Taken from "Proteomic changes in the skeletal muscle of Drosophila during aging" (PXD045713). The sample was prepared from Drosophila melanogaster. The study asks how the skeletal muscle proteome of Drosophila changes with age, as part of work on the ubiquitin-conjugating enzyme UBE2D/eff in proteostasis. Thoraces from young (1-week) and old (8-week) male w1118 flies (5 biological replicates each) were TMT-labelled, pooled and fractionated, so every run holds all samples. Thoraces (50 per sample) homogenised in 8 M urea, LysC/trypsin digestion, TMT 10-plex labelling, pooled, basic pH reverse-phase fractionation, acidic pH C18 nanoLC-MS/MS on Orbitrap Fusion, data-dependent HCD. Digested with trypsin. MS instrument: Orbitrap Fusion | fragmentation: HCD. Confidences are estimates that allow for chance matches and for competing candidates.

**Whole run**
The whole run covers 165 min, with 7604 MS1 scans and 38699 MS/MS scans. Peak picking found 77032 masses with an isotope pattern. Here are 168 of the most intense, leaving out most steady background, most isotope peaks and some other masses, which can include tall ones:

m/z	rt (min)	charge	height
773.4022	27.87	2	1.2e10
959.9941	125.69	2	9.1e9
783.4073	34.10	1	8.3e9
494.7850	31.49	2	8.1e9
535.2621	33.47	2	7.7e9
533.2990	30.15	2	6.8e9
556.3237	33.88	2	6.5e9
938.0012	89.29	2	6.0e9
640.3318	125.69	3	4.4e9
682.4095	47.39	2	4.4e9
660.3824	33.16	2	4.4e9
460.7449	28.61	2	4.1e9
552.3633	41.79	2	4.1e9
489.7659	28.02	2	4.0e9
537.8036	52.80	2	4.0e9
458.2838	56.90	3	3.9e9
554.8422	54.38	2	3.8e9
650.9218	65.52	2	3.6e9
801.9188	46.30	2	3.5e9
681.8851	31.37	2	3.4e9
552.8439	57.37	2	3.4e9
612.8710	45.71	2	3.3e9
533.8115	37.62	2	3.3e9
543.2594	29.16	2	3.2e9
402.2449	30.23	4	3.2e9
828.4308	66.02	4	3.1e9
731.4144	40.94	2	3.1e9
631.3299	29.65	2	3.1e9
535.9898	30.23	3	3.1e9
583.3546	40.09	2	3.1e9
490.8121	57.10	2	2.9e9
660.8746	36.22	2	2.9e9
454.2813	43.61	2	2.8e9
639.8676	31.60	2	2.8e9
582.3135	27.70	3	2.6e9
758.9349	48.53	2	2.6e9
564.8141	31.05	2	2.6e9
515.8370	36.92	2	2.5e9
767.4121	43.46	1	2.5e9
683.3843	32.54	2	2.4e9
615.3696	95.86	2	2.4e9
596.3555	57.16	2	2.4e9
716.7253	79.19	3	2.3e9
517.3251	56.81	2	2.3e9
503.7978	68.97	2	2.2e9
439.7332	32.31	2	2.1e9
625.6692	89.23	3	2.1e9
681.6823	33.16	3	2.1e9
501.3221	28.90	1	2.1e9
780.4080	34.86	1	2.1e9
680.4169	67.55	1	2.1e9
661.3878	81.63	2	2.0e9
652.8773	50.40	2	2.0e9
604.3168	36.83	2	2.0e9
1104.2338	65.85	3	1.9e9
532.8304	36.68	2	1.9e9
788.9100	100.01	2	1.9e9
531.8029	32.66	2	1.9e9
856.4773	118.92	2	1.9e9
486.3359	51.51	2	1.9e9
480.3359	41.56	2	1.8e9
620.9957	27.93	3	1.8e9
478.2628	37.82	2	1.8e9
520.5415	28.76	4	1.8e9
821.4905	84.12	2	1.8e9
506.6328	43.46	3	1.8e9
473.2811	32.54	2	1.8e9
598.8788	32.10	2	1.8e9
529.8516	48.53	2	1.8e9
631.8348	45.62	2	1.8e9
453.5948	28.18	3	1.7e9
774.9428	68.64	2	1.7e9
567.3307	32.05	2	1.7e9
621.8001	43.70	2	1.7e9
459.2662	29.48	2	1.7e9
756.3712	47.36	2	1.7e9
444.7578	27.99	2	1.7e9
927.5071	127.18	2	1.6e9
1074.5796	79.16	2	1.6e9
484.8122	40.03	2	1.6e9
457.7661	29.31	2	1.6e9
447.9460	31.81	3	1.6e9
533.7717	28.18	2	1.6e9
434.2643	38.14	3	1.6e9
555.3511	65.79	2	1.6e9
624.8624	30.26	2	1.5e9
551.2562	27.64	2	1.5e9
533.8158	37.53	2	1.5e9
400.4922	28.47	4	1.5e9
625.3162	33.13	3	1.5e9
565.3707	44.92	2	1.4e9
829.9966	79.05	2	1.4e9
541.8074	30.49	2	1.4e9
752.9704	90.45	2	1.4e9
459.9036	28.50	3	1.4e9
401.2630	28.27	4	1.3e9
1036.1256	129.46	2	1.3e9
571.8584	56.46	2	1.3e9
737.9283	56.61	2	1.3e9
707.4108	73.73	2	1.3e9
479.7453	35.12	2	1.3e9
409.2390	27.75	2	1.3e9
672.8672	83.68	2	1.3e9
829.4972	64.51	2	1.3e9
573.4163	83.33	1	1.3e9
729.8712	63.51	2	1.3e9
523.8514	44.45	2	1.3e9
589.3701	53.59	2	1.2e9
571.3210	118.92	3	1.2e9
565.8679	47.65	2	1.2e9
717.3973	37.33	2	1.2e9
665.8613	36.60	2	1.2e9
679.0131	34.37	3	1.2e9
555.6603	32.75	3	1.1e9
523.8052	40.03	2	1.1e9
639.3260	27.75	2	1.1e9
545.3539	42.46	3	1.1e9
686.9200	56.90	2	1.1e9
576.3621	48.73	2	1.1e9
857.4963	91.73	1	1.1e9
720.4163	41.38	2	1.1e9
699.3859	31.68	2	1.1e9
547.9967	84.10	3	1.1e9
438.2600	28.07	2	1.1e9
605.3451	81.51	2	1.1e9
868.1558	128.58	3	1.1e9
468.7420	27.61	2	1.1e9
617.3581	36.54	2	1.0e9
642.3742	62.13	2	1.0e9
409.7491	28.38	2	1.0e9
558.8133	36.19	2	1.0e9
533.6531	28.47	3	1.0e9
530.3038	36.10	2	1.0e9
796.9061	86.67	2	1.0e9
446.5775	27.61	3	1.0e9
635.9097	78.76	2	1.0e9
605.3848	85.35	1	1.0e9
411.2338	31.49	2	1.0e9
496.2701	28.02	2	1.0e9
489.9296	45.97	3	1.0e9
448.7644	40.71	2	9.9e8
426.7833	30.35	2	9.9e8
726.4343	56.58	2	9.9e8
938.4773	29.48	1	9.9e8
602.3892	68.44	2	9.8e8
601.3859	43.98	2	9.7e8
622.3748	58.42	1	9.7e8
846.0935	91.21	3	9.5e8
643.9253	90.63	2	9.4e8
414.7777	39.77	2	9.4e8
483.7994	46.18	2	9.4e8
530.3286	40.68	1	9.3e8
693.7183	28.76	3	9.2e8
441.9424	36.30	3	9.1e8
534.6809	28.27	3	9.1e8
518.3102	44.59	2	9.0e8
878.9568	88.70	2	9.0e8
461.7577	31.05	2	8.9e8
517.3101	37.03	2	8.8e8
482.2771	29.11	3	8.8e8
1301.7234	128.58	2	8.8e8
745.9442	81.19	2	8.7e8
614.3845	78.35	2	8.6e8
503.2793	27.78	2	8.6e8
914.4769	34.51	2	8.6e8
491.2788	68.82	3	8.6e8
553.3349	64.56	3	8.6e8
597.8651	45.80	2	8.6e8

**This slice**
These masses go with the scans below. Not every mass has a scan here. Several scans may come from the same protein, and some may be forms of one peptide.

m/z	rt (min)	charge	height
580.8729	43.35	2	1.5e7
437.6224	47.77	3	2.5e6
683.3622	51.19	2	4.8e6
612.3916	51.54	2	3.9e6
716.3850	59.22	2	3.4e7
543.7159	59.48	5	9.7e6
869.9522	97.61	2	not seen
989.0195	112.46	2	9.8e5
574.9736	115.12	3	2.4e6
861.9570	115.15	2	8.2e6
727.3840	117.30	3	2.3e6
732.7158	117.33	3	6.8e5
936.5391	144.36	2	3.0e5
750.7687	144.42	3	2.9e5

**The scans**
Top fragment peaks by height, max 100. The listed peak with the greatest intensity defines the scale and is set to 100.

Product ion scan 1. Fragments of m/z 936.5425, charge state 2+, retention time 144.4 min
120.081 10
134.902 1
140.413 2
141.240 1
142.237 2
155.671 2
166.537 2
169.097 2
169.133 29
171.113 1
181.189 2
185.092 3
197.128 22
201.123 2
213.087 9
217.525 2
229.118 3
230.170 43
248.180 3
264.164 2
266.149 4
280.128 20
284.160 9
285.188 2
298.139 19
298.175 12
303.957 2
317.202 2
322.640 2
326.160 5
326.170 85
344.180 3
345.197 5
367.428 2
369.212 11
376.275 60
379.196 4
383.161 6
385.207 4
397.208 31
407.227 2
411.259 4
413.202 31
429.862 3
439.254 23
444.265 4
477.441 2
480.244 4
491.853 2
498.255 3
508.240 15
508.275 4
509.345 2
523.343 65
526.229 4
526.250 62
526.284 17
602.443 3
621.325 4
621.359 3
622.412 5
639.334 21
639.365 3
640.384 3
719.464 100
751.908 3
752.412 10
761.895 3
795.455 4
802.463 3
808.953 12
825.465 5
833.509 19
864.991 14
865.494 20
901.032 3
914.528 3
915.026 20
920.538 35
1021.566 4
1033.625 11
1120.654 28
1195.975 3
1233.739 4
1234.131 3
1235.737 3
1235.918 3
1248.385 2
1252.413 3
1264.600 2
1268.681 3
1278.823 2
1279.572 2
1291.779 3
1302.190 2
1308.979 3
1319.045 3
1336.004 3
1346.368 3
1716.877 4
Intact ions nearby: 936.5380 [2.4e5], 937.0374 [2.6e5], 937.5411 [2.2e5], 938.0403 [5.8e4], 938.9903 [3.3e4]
Assigned peaks: 376.275 y1 +K[+229.1629]; 523.343 y2 +F; 622.412 y3 +V; 719.464 y4 +P; 833.509 y5 +N; 920.538 y6 +S; 1033.625 y7 +L; 1120.654 y8 +S; 1233.739 y9 +L; 298.139 b3 +[+42.0106]-ASP; 397.208 b4 +V; 526.250 b5 +E; 639.334 b6 +L; 752.412 b7 +L; 280.128 b3-H2O; 379.196 b4-H2O; 508.240 b5-H2O; 621.325 b6-H2O; 369.212 a4; 498.255 a5; 169.133 internal-PV-CO; 185.092 internal-SP; 197.128 internal-PV; 201.123 internal-LS; 229.118 internal-VE; 266.149 internal-SPV-H2O; 284.160 internal-SPV; 326.170 internal-PVE; 413.202 internal-SPVE; 439.254 internal-PVEL; 120.081 imm(F); 230.170 cleaved tag
Proposed peptide: [+42.0106]-ASPVELLSLSNPVFK[+229.1629]
Match confidence: 90%
Other possibilities: n/a
Source protein: Microsomal glutathione S-transferase 1 (Mgstl-RA, E4NKK2)

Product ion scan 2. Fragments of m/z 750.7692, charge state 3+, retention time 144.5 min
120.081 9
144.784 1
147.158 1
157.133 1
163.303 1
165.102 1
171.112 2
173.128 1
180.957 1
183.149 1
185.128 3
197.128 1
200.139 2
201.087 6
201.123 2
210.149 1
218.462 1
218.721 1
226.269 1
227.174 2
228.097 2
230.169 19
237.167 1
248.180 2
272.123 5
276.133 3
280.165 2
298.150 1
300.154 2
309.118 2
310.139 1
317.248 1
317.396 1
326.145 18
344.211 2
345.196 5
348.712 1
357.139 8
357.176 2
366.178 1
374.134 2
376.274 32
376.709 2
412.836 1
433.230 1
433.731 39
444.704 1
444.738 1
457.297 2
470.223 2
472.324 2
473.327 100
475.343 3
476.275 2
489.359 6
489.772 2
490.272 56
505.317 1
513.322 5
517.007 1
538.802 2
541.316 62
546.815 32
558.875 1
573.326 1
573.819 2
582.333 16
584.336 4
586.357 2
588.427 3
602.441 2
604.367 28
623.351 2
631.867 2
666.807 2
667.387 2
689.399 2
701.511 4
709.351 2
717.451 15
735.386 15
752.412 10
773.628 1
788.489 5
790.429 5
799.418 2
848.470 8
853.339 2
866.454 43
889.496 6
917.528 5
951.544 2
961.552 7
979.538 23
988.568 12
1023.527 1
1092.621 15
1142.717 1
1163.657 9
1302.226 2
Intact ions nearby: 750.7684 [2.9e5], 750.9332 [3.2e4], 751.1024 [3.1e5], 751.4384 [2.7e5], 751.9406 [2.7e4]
Assigned peaks: 376.274 y1 +K[+229.1629]; 473.327 y2 +P; 237.167 y2 2+; 604.367 y3 +M; 717.451 y4 +I; 788.489 y5 +A; 917.528 y6 +E; 988.568 y7 +A; 345.196 b1 +[+229.1629]-D; 541.316 b3 +PV; 752.412 b5 +PN; 866.454 b6 +N; 979.538 b7 +L; 1092.621 b8 +L; 1163.657 b9 +A; 586.357 y3-H2O; 735.386 b5-NH3; 513.322 a3; 951.544 a7; 157.133 internal-LA-CO; 171.112 internal-AV; 185.128 internal-LA; 197.128 internal-PV; 201.087 internal-AE; 227.174 internal-LL; 272.123 internal-AEA; 300.154 internal-VAE; 326.145 internal-PNN; 623.351 internal-PNNLLA; 230.169 cleaved tag
Proposed peptide: [+229.1629]-DPVPNNLLAVAEAIMPK[+229.1629]
Match confidence: 99%
Other possibilities: n/a
Source protein: E3 ubiquitin-protein ligase Ubr3 (Ubr3, Q9W3M3)

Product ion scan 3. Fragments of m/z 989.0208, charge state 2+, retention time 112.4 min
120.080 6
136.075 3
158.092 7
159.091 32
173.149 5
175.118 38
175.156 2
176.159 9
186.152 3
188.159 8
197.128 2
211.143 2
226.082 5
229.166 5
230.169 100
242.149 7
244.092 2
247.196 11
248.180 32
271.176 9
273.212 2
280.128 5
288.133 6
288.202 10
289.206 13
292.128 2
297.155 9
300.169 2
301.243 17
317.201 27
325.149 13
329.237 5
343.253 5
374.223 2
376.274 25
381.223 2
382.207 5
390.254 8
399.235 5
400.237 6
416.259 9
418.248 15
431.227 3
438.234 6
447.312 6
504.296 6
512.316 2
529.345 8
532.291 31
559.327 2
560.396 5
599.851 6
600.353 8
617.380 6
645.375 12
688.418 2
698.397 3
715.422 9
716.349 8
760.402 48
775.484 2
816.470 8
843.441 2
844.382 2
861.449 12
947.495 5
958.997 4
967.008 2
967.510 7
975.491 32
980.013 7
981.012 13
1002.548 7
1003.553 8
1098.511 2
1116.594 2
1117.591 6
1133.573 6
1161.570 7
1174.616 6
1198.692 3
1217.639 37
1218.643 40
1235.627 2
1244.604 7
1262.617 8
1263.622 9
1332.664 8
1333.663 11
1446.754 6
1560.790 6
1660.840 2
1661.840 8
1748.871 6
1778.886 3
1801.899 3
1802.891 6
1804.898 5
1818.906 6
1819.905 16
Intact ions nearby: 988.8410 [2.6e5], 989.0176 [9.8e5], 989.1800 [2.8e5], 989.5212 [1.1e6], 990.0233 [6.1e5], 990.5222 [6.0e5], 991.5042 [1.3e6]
Assigned peaks: 175.118 y1 +R; 288.202 y2 +L; 416.259 y3 +Q; 529.345 y4 +L; 715.422 y5 +W; 816.470 y6 +T; 1002.548 y7 +W; 1116.594 y8 +N; 1217.639 y9 +T; 1332.664 y10 +D; 1660.840 y13 +TNL; 317.201 b1 +[+229.1629]-S; 418.248 b2 +T; 532.291 b3 +N; 645.375 b4 +L; 760.402 b5 +D; 861.449 b6 +T; 975.491 b7 +N; 1161.570 b8 +W; 1262.617 b9 +T; 158.092 y1-NH3; 271.176 y2-NH3; 399.235 y3-NH3; 512.316 y4-NH3; 698.397 y5-NH3; 400.237 b2-H2O; 843.441 b6-H2O; 1244.604 b9-H2O; 289.206 a1; 390.254 a2; 504.296 a3; 617.380 a4; 947.495 a7; 1133.573 a8; 980.013 p-H2O 2+; 242.149 internal-LQ; 288.133 internal-WT; 300.169 internal-WL; 159.091 imm(W); 230.169 cleaved tag; 1003.553 y7 isotope; 1218.643 y9 isotope; 1263.622 b9 isotope; 1333.663 y10 isotope
Proposed peptide: [+229.1629]-STNLDTNWTWLQLR
Match confidence: 99%
Other possibilities: n/a
Source protein: ADP-ribosylation factor GTPase activating protein 3, isoform H (ArfGAP3, A8JNX0)

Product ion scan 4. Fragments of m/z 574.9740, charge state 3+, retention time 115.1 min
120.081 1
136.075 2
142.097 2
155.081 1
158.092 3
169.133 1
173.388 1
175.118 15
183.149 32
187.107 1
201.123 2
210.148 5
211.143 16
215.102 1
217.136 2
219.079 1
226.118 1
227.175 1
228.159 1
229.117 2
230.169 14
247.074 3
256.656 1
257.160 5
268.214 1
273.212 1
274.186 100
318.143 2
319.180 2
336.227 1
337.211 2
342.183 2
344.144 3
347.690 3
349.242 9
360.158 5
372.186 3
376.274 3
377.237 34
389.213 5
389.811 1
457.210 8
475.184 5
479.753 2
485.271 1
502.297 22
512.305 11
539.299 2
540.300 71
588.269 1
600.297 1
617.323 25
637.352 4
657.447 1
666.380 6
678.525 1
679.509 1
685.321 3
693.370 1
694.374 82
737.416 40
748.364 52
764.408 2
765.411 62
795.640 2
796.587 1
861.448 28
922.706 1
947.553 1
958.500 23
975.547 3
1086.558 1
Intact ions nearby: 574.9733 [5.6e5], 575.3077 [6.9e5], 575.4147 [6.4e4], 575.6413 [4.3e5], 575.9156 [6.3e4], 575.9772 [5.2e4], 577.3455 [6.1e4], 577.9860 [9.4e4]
Assigned peaks: 175.118 y1 +R; 274.186 y2 +V; 389.213 y3 +D; 502.297 y4 +I; 617.323 y5 +D; 748.364 y6 +M; 861.448 y7 +L; 958.500 y8 +P; 479.753 y8 2+; 1086.558 y10 +GA; 377.237 b1 +[+229.1629]-F; 540.300 b2 +Y; 637.352 b3 +P; 694.374 b4 +G; 765.411 b5 +A; 975.547 b7 +PL; 158.092 y1-NH3; 257.160 y2-NH3; 372.186 y3-NH3; 485.271 y4-NH3; 600.297 y5-NH3; 349.242 a1; 512.305 a2; 666.380 a4; 737.416 a5; 947.553 a7; 155.081 internal-PG; 183.149 internal-PL-CO; 187.107 internal-DV-CO; 201.123 internal-DI-CO; 211.143 internal-PL; 215.102 internal-DV; 219.079 internal-MD-CO; 226.118 internal-PGA; 229.117 internal-DI; 247.074 internal-MD; 318.143 internal-YPG; 342.183 internal-PLM; 344.144 internal-DID; 360.158 internal-LMD; 457.210 internal-PLMD; 475.184 internal-MDID; 685.321 internal-PLMDID; 120.081 imm(F); 136.075 imm(Y); 230.169 cleaved tag
Proposed peptide: [+229.1629]-FYPGAPLMDIDVR
Match confidence: 99%
Other possibilities: n/a
Source protein: GH12395p (CG17837, Q95SN8)

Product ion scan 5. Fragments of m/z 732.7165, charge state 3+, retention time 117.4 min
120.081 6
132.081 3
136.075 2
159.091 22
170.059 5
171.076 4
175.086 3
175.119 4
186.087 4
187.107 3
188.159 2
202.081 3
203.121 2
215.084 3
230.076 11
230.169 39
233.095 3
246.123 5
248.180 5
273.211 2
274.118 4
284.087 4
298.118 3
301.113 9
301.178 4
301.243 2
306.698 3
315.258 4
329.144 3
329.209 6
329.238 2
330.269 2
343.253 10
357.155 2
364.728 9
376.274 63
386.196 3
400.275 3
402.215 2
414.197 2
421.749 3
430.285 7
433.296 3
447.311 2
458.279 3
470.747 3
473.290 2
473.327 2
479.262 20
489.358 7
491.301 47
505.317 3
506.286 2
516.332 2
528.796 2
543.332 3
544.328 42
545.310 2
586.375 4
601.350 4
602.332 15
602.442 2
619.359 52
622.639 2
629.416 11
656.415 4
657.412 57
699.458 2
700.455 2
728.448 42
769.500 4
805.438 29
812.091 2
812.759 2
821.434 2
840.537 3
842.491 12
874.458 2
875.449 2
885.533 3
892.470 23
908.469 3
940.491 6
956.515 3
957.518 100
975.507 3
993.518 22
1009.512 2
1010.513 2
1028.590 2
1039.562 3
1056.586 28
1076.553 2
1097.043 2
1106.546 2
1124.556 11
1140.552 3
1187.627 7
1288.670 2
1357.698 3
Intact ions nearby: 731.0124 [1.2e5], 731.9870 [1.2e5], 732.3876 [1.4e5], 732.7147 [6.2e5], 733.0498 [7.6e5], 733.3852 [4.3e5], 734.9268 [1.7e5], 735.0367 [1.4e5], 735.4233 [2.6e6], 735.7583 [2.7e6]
Assigned peaks: 376.274 y1 +K[+229.1629]; 491.301 y2 +D; 619.359 y3 +Q; 805.438 y4 +W; 892.470 y5 +S; 993.518 y6 +T; 1140.552 y7 +M[+15.9949]; 343.253 b1 +[+229.1629]-L; 430.285 b2 +S; 544.328 b3 +N; 657.412 b4 +L; 728.448 b5 +A; 842.491 b6 +N; 957.518 b7 +D; 1056.586 b8 +V; 473.290 y2-H2O; 601.350 y3-H2O; 602.332 y3-NH3; 301.178 y3-H2O 2+; 874.458 y5-H2O; 875.449 y5-NH3; 975.507 y6-H2O; 1076.553 y7-CH4SO; 940.491 b7-NH3; 1039.562 b8-NH3; 315.258 a1; 516.332 a3; 629.416 a4; 700.455 a5; 1028.590 a8; 186.087 internal-AN; 202.081 internal-SN; 230.076 internal-ND; 246.123 internal-SW-CO; 274.118 internal-SW; 301.113 internal-AND; 329.144 internal-NDV; 414.197 internal-LAND; 159.091 imm(W); 230.169 cleaved tag
Proposed peptide: [+229.1629]-LSNLANDVM[+15.9949]TSWQDK[+229.1629]
Match confidence: 99%
Other possibilities: n/a
Source protein: ADP-ribosylation factor GTPase activating protein 3, isoform H (ArfGAP3, A8JNX0)

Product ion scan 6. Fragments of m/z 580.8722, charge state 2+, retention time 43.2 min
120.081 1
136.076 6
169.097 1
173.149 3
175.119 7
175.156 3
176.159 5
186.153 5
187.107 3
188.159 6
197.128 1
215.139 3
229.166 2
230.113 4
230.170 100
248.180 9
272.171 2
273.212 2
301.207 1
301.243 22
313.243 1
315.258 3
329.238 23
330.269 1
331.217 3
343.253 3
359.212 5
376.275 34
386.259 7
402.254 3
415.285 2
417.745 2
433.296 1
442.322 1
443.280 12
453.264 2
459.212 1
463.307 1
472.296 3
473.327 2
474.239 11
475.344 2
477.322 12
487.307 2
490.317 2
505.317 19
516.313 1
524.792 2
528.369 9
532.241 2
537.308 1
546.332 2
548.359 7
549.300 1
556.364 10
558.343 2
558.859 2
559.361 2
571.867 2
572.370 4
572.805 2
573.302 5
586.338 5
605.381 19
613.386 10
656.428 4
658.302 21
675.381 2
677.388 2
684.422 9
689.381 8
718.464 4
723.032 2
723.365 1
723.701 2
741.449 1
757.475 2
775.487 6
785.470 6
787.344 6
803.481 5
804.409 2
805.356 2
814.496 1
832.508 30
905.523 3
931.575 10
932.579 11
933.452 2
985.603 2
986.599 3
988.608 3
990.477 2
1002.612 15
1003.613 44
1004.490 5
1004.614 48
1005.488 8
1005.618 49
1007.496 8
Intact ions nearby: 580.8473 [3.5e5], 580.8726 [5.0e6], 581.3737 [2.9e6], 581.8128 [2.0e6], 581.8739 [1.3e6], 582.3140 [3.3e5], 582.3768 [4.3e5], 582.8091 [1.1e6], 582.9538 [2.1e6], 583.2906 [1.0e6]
Assigned peaks: 376.275 y1 +K[+229.1629]; 477.322 y2 +T; 548.359 y3 +A; 605.381 y4 +G; 718.464 y5 +L; 775.487 y6 +G; 832.508 y7 +G; 329.238 b1 +[+229.1629]-V; 386.259 b2 +G; 443.280 b3 +G; 556.364 b4 +L; 613.386 b5 +G; 684.422 b6 +A; 785.470 b7 +T; 757.475 y6-H2O; 814.496 y7-H2O; 301.243 a1; 415.285 a3; 528.369 a4; 656.428 a6; 571.867 p-H2O 2+; 230.113 internal-GAT; 230.170 cleaved tag
Proposed peptide: [+229.1629]-VGGLGATK[+229.1629]
Match confidence: 99%
Other possibilities: n/a
Source protein: ADP-ribosylation factor GTPase activating protein 3, isoform H (ArfGAP3, A8JNX0)

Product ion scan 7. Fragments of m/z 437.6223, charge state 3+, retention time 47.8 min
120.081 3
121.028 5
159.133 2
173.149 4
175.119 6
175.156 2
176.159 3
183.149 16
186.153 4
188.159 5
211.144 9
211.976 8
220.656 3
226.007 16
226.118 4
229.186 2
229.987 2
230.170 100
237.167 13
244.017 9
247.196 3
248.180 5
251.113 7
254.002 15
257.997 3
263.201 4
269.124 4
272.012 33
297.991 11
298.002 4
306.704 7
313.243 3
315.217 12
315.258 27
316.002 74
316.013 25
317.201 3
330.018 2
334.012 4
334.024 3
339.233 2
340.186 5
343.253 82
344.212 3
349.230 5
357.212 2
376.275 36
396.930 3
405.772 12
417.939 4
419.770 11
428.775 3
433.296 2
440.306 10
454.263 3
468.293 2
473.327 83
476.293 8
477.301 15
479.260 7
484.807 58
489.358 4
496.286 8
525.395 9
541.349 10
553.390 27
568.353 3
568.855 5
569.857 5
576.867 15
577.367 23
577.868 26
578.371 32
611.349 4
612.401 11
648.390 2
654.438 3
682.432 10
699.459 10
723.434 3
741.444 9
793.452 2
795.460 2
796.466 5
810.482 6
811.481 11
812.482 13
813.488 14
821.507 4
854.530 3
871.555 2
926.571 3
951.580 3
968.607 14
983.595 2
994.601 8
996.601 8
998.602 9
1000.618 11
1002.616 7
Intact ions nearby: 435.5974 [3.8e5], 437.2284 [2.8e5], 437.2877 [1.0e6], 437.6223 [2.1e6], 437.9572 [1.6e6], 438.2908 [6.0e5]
Assigned peaks: no assignments
Proposed peptide: no peptide assigned

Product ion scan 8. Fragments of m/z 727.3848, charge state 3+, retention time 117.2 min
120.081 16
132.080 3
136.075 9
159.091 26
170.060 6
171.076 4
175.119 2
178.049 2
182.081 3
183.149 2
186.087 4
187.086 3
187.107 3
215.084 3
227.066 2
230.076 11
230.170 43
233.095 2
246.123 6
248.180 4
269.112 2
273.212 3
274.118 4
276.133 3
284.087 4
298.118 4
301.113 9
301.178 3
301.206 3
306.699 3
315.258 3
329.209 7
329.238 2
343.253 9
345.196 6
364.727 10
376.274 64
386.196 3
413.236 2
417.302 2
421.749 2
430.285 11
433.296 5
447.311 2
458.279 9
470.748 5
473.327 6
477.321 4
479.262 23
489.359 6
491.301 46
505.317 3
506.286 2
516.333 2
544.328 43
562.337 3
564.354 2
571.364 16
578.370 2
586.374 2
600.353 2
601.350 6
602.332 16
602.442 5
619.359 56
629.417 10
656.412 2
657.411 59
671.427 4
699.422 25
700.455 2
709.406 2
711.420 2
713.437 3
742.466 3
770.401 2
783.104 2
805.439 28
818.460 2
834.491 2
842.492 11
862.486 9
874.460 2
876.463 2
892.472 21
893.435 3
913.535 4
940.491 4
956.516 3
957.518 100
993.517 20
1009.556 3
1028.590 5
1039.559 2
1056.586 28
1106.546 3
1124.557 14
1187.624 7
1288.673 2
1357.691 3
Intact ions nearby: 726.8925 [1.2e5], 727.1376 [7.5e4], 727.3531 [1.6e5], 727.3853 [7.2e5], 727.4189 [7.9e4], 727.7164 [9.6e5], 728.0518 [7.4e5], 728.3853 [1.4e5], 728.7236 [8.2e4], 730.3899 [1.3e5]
Against scan 5, the neutral mass is about 16.00 Da lighter. Shared peaks include that scan's b7, b8, y1, y2, y3, y4, y5 and y6. Moved by the same mass: that scan's y7 to 1124.557.
Assigned peaks: 376.274 y1 +K[+229.1629]; 491.301 y2 +D; 619.359 y3 +Q; 805.439 y4 +W; 892.472 y5 +S; 993.517 y6 +T; 1124.557 y7 +M; 343.253 b1 +[+229.1629]-L; 430.285 b2 +S; 544.328 b3 +N; 657.411 b4 +L; 842.492 b6 +AN; 957.518 b7 +D; 1056.586 b8 +V; 1187.624 b9 +M; 1288.673 b10 +T; 601.350 y3-H2O; 602.332 y3-NH3; 301.178 y3-H2O 2+; 874.460 y5-H2O; 1106.546 y7-H2O; 711.420 b5-NH3; 940.491 b7-NH3; 1039.559 b8-NH3; 1357.691 b11-H2O; 315.258 a1; 516.333 a3; 629.417 a4; 1028.590 a8; 186.087 internal-AN; 215.084 internal-MT-H2O; 230.076 internal-ND; 233.095 internal-MT; 246.123 internal-SW-CO; 274.118 internal-SW; 301.113 internal-AND; 159.091 imm(W); 230.170 cleaved tag
Proposed peptide: [+229.1629]-LSNLANDVMTSWQDK[+229.1629]
Match confidence: 99%
Other possibilities: n/a
Source protein: ADP-ribosylation factor GTPase activating protein 3, isoform H (ArfGAP3, A8JNX0)

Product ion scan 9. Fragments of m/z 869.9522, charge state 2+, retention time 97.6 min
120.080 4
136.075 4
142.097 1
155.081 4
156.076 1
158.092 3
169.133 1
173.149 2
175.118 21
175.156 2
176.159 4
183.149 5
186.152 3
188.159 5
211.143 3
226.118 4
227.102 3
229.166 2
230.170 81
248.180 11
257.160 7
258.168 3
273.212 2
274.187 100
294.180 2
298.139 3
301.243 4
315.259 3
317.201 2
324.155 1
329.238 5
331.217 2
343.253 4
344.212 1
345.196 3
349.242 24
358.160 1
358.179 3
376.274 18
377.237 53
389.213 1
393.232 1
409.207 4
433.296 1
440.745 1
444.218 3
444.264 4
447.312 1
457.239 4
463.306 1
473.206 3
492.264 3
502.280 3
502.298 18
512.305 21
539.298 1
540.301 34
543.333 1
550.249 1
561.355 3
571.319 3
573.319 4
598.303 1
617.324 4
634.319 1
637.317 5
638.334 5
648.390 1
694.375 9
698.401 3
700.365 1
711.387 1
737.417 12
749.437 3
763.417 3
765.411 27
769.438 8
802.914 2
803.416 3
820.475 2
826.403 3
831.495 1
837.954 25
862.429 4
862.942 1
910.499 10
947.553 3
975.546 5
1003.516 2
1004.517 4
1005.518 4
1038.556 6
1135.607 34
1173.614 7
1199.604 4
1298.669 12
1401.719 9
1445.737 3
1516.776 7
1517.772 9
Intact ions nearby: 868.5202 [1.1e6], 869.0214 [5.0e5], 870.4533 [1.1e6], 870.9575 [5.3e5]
Relative to scan 4, the neutral mass is about 15.99 Da heavier. Recurring here: that scan's b4, b5, b7, y1, y2, y3, y4 and y5.
Assigned peaks: 175.118 y1 +R; 274.187 y2 +V; 389.213 y3 +D; 502.298 y4 +I; 617.324 y5 +D; 1199.604 y11; 377.237 b1 +[+229.1629]-F; 540.301 b2 +Y; 694.375 b4 +PG; 765.411 b5 +A; 975.546 b7 +PL; 158.092 y1-NH3; 257.160 y2-NH3; 700.365 y6-CH4SO; 910.499 y8-CH4SO; 1038.556 y10-CH4SO; 1135.607 y11-CH4SO; 1298.669 y12-CH4SO; 1173.614 b9-CH4SO; 1401.719 b11-CH4SO; 349.242 a1; 512.305 a2; 737.417 a5; 947.553 a7; 837.954 p-CH4SO 2+; 155.081 internal-PG; 183.149 internal-PL-CO; 211.143 internal-PL; 226.118 internal-PGA; 358.179 internal-PLM[+15.9949]; 473.206 internal-PLM[+15.9949]D; 120.080 imm(F); 136.075 imm(Y); 230.170 cleaved tag
Proposed peptide: [+229.1629]-FYPGAPLM[+15.9949]DIDVR
Match confidence: 99%
Other possibilities: n/a
Source protein: GH12395p (CG17837, Q95SN8)

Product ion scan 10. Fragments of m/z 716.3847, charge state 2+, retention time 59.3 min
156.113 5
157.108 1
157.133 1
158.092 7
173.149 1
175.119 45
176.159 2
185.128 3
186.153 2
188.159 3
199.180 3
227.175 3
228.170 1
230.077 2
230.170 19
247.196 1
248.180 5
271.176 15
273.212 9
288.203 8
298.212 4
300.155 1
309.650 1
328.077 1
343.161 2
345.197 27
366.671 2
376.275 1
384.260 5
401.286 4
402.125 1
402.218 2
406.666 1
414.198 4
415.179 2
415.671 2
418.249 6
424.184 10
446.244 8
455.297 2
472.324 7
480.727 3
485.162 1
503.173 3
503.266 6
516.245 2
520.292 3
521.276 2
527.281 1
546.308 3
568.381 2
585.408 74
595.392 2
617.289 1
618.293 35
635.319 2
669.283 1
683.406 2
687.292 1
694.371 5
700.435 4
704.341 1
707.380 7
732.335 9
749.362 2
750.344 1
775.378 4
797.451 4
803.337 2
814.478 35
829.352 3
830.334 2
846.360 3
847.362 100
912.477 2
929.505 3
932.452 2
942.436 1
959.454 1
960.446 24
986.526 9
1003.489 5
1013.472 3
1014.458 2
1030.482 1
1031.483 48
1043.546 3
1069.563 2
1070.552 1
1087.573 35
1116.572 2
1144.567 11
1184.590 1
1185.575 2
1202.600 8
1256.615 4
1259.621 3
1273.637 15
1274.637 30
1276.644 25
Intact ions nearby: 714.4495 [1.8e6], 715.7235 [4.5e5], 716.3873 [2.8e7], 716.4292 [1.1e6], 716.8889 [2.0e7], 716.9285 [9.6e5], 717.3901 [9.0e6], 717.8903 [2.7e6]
Assigned peaks: 175.119 y1 +R; 288.203 y2 +L; 401.286 y3 +I; 472.324 y4 +A; 585.408 y5 +L; 700.435 y6 +D; 814.478 y7 +N; 929.505 y8 +D; 986.526 y9 +G; 1087.573 y10 +T; 345.197 b1 +[+229.1629]-D; 446.244 b2 +T; 503.266 b3 +G; 618.293 b4 +D; 732.335 b5 +N; 847.362 b6 +D; 960.446 b7 +L; 1031.483 b8 +A; 1144.567 b9 +I; 157.108 y1-H2O; 158.092 y1-NH3; 271.176 y2-NH3; 384.260 y3-NH3; 455.297 y4-NH3; 568.381 y5-NH3; 683.406 y6-NH3; 797.451 y7-NH3; 912.477 y8-NH3; 1069.563 y10-H2O; 1070.552 y10-NH3; 829.352 b6-H2O; 830.334 b6-NH3; 942.436 b7-H2O; 1013.472 b8-H2O; 1014.458 b8-NH3; 418.249 a2; 704.341 a5; 932.452 a7; 1003.489 a8; 1116.572 a9; 707.380 p-H2O 2+; 157.133 internal-LA-CO; 185.128 internal-LA; 199.180 internal-IL-CO; 227.175 internal-IL; 230.077 internal-DN; 298.212 internal-LAI; 300.155 internal-DLA; 343.161 internal-NDL; 402.125 internal-GDND; 414.198 internal-NDLA; 230.170 cleaved tag
Proposed peptide: [+229.1629]-DTGDNDLAILR
Match confidence: 99%
Other possibilities: n/a
Source protein: GH12395p (CG17837, Q95SN8)

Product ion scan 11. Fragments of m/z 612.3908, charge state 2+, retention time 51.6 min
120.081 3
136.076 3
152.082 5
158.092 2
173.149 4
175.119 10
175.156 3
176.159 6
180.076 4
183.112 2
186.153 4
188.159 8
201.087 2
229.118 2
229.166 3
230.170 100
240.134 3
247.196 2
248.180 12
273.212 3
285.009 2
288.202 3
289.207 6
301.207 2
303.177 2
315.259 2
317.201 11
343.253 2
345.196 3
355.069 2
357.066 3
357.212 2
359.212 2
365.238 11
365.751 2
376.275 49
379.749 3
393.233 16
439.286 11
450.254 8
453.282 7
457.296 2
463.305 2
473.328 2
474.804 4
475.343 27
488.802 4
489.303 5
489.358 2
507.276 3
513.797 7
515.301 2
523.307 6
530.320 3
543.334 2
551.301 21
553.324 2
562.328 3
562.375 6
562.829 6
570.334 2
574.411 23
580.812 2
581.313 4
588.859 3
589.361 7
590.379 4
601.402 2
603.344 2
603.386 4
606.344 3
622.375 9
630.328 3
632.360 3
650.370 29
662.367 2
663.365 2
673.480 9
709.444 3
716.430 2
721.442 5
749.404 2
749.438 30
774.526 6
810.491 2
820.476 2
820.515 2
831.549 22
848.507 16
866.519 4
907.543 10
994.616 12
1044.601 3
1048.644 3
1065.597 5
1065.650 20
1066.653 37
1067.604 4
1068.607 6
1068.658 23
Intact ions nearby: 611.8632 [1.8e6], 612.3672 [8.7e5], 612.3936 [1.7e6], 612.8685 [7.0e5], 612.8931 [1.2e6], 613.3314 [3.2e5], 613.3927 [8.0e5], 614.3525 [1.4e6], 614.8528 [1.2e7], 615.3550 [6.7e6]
Assigned peaks: 376.275 y1 +K[+229.1629]; 475.343 y2 +V; 574.411 y3 +V; 673.480 y4 +V; 774.526 y5 +T; 831.549 y6 +G; 393.233 b1 +[+229.1629]-Y; 450.254 b2 +G; 551.301 b3 +T; 650.370 b4 +V; 749.438 b5 +V; 848.507 b6 +V; 632.360 b4-H2O; 365.238 a1; 523.307 a3; 622.375 a4; 721.442 a5; 820.515 a6; 603.386 p-H2O 2+; 357.212 internal-GTVV; 136.076 imm(Y); 230.170 cleaved tag
Proposed peptide: [+229.1629]-YGTVVVK[+229.1629]
Match confidence: 99%
Other possibilities: n/a
Source protein: Bitesize, isoform I (btsz, A0A0B4K657)

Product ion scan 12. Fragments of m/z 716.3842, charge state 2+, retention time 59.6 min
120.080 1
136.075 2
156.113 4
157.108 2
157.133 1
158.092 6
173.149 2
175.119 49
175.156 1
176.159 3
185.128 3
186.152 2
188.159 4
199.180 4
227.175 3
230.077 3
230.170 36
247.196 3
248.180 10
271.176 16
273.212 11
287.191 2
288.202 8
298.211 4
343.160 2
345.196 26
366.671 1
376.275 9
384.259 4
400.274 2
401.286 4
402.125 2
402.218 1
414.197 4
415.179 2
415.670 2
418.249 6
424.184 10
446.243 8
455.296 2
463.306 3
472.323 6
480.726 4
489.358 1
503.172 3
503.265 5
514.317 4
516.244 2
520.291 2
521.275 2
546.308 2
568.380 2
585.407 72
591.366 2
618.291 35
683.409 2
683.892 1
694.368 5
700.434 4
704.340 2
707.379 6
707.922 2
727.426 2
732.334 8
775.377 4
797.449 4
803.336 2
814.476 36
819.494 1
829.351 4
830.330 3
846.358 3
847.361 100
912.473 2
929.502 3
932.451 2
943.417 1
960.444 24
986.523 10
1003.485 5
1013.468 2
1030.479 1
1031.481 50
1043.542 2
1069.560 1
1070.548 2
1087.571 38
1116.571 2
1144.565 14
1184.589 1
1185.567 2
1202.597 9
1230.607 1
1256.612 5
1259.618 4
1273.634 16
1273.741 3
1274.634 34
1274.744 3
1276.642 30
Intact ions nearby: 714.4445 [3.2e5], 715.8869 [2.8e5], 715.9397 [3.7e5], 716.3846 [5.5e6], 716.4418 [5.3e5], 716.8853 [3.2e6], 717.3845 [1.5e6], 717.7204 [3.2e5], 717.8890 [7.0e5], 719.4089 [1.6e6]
Same precursor as scan 10 and at about the same time. Recurring here: that scan's y3, y4, y5, y6, y7, y8, y9 and y10.
Assigned peaks: 175.119 y1 +R; 288.202 y2 +L; 401.286 y3 +I; 472.323 y4 +A; 585.407 y5 +L; 700.434 y6 +D; 814.476 y7 +N; 929.502 y8 +D; 986.523 y9 +G; 1087.571 y10 +T; 345.196 b1 +[+229.1629]-D; 446.243 b2 +T; 503.265 b3 +G; 618.291 b4 +D; 732.334 b5 +N; 847.361 b6 +D; 960.444 b7 +L; 1031.481 b8 +A; 1144.565 b9 +I; 157.108 y1-H2O; 158.092 y1-NH3; 271.176 y2-NH3; 384.259 y3-NH3; 455.296 y4-NH3; 568.380 y5-NH3; 683.409 y6-NH3; 797.449 y7-NH3; 912.473 y8-NH3; 1069.560 y10-H2O; 1070.548 y10-NH3; 829.351 b6-H2O; 830.330 b6-NH3; 943.417 b7-NH3; 1013.468 b8-H2O; 418.249 a2; 704.340 a5; 932.451 a7; 1003.485 a8; 1116.571 a9; 707.379 p-H2O 2+; 157.133 internal-LA-CO; 185.128 internal-LA; 199.180 internal-IL-CO; 227.175 internal-IL; 230.077 internal-DN; 298.211 internal-LAI; 343.160 internal-NDL; 402.125 internal-GDND; 414.197 internal-NDLA; 230.170 cleaved tag
Proposed peptide: [+229.1629]-DTGDNDLAILR
Match confidence: 99%
Other possibilities: n/a
Source protein: GH12395p (CG17837, Q95SN8)

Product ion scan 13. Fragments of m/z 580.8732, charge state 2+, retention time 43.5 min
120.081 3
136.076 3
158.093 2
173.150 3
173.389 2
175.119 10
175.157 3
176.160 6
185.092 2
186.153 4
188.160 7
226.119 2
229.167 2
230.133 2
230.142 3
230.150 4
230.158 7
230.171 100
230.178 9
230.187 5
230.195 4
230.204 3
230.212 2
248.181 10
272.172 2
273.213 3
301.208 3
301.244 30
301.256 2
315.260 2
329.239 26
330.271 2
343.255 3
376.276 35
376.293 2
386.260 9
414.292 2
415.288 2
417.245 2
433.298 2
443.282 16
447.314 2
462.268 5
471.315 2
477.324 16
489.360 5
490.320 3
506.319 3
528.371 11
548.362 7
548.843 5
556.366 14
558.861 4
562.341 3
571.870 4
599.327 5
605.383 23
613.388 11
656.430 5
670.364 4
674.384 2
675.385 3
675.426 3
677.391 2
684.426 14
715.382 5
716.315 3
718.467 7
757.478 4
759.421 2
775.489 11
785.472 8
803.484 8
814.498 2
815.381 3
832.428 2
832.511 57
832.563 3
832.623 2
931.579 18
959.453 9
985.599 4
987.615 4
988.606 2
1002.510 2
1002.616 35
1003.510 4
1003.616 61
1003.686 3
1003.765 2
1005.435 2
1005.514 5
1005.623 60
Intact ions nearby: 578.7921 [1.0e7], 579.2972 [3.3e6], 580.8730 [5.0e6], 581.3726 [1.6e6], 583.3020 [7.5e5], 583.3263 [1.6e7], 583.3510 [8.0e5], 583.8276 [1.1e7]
Same precursor as scan 6 and at about the same time. Shared peaks include that scan's b7, y1, y2, y3, y4, y5, y6 and y7.
Assigned peaks: 376.276 y1 +K[+229.1629]; 477.324 y2 +T; 548.362 y3 +A; 605.383 y4 +G; 718.467 y5 +L; 775.489 y6 +G; 832.511 y7 +G; 329.239 b1 +[+229.1629]-V; 386.260 b2 +G; 443.282 b3 +G; 556.366 b4 +L; 613.388 b5 +G; 684.426 b6 +A; 785.472 b7 +T; 757.478 y6-H2O; 814.498 y7-H2O; 301.244 a1; 415.288 a3; 528.371 a4; 656.430 a6; 571.870 p-H2O 2+; 230.171 cleaved tag
Proposed peptide: [+229.1629]-VGGLGATK[+229.1629]
Match confidence: 99%
Other possibilities: n/a
Source protein: ADP-ribosylation factor GTPase activating protein 3, isoform H (ArfGAP3, A8JNX0)

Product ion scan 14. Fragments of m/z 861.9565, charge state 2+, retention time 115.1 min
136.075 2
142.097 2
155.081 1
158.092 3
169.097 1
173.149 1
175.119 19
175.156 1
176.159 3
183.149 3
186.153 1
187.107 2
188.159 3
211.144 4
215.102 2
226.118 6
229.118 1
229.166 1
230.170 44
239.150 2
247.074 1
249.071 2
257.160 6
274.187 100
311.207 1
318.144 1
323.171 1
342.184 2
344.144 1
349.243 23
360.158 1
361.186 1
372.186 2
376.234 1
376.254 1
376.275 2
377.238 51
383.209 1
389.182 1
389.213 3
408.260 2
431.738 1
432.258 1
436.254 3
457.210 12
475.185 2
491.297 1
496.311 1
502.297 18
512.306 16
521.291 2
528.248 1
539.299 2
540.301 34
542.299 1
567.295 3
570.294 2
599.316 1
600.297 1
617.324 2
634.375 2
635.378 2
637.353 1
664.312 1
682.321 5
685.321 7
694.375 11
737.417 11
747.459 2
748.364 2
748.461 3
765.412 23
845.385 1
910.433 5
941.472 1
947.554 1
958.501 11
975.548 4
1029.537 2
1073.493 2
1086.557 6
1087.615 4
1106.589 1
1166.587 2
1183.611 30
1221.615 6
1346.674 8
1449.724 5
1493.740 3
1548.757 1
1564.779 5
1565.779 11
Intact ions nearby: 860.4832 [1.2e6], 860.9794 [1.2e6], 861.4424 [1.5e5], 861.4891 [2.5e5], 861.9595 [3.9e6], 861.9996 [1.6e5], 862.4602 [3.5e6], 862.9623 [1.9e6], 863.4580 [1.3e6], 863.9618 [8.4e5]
The same neutral mass as scan 4, in a different charge state and at about the same time. The peaks in common include scan 4's y1, y2, y3, y4, y5, y6, y8 and y10.
Assigned peaks: 175.119 y1 +R; 274.187 y2 +V; 389.213 y3 +D; 502.297 y4 +I; 617.324 y5 +D; 748.364 y6 +M; 958.501 y8 +PL; 1029.537 y9 +A; 1086.557 y10 +G; 1183.611 y11 +P; 1346.674 y12 +Y; 377.238 b1 +[+229.1629]-F; 540.301 b2 +Y; 637.353 b3 +P; 694.375 b4 +G; 765.412 b5 +A; 975.548 b7 +PL; 1106.589 b8 +M; 1221.615 b9 +D; 1449.724 b11 +ID; 158.092 y1-NH3; 257.160 y2-NH3; 372.186 y3-NH3; 599.316 y5-H2O; 600.297 y5-NH3; 941.472 y8-NH3; 1166.587 y11-NH3; 349.243 a1; 512.306 a2; 737.417 a5; 947.554 a7; 155.081 internal-PG; 169.097 internal-AP; 183.149 internal-PL-CO; 187.107 internal-DV-CO; 211.144 internal-PL; 215.102 internal-DV; 226.118 internal-PGA; 229.118 internal-DI; 247.074 internal-MD; 318.144 internal-YPG; 323.171 internal-PGAP; 342.184 internal-PLM; 344.144 internal-DID; 360.158 internal-LMD; 389.182 internal-YPGA; 436.254 internal-PGAPL; 457.210 internal-PLMD; 475.185 internal-MDID; 567.295 internal-PGAPLM; 570.294 internal-PLMDI; 685.321 internal-PLMDID; 136.075 imm(Y); 230.170 cleaved tag
Proposed peptide: [+229.1629]-FYPGAPLMDIDVR
Match confidence: 99%
Other possibilities: n/a
Source protein: GH12395p (CG17837, Q95SN8)

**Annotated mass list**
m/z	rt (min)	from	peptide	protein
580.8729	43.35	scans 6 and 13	[+229.1629]-VGGLGATK[+229.1629]	ArfGAP3
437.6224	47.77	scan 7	unassigned	-
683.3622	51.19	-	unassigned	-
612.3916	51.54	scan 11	[+229.1629]-YGTVVVK[+229.1629]	btsz
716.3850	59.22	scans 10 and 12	[+229.1629]-DTGDNDLAILR	GH12395p (Q95SN8)
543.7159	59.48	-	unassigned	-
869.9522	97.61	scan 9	[+229.1629]-FYPGAPLM[+15.9949]DIDVR	GH12395p (Q95SN8)
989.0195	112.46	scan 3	[+229.1629]-STNLDTNWTWLQLR	ArfGAP3
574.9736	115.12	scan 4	[+229.1629]-FYPGAPLMDIDVR	GH12395p (Q95SN8)
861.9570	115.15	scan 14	[+229.1629]-FYPGAPLMDIDVR	GH12395p (Q95SN8)
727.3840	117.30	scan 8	[+229.1629]-LSNLANDVMTSWQDK[+229.1629]	ArfGAP3
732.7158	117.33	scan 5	[+229.1629]-LSNLANDVM[+15.9949]TSWQDK[+229.1629]	ArfGAP3
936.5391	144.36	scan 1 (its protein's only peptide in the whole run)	[+42.0106]-ASPVELLSLSNPVFK[+229.1629]	Mgstl-RA (rests on one peptide)
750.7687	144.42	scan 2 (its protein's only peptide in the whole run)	[+229.1629]-DPVPNNLLAVAEAIMPK[+229.1629]	Ubr3 (rests on one peptide)

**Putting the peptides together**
- Scans 3, 5, 6, 8 and 13: 3 peptides of ADP-ribosylation factor GTPase activating protein 3, isoform H (ArfGAP3, A8JNX0). These scans cover residues 68-81, 230-237 and 536-550 of its 553 residues.
- Scans 4, 9, 10, 12 and 14: 2 peptides of GH12395p (CG17837, Q95SN8). These scans cover residues 140-150 and 230-242 of its 284 residues.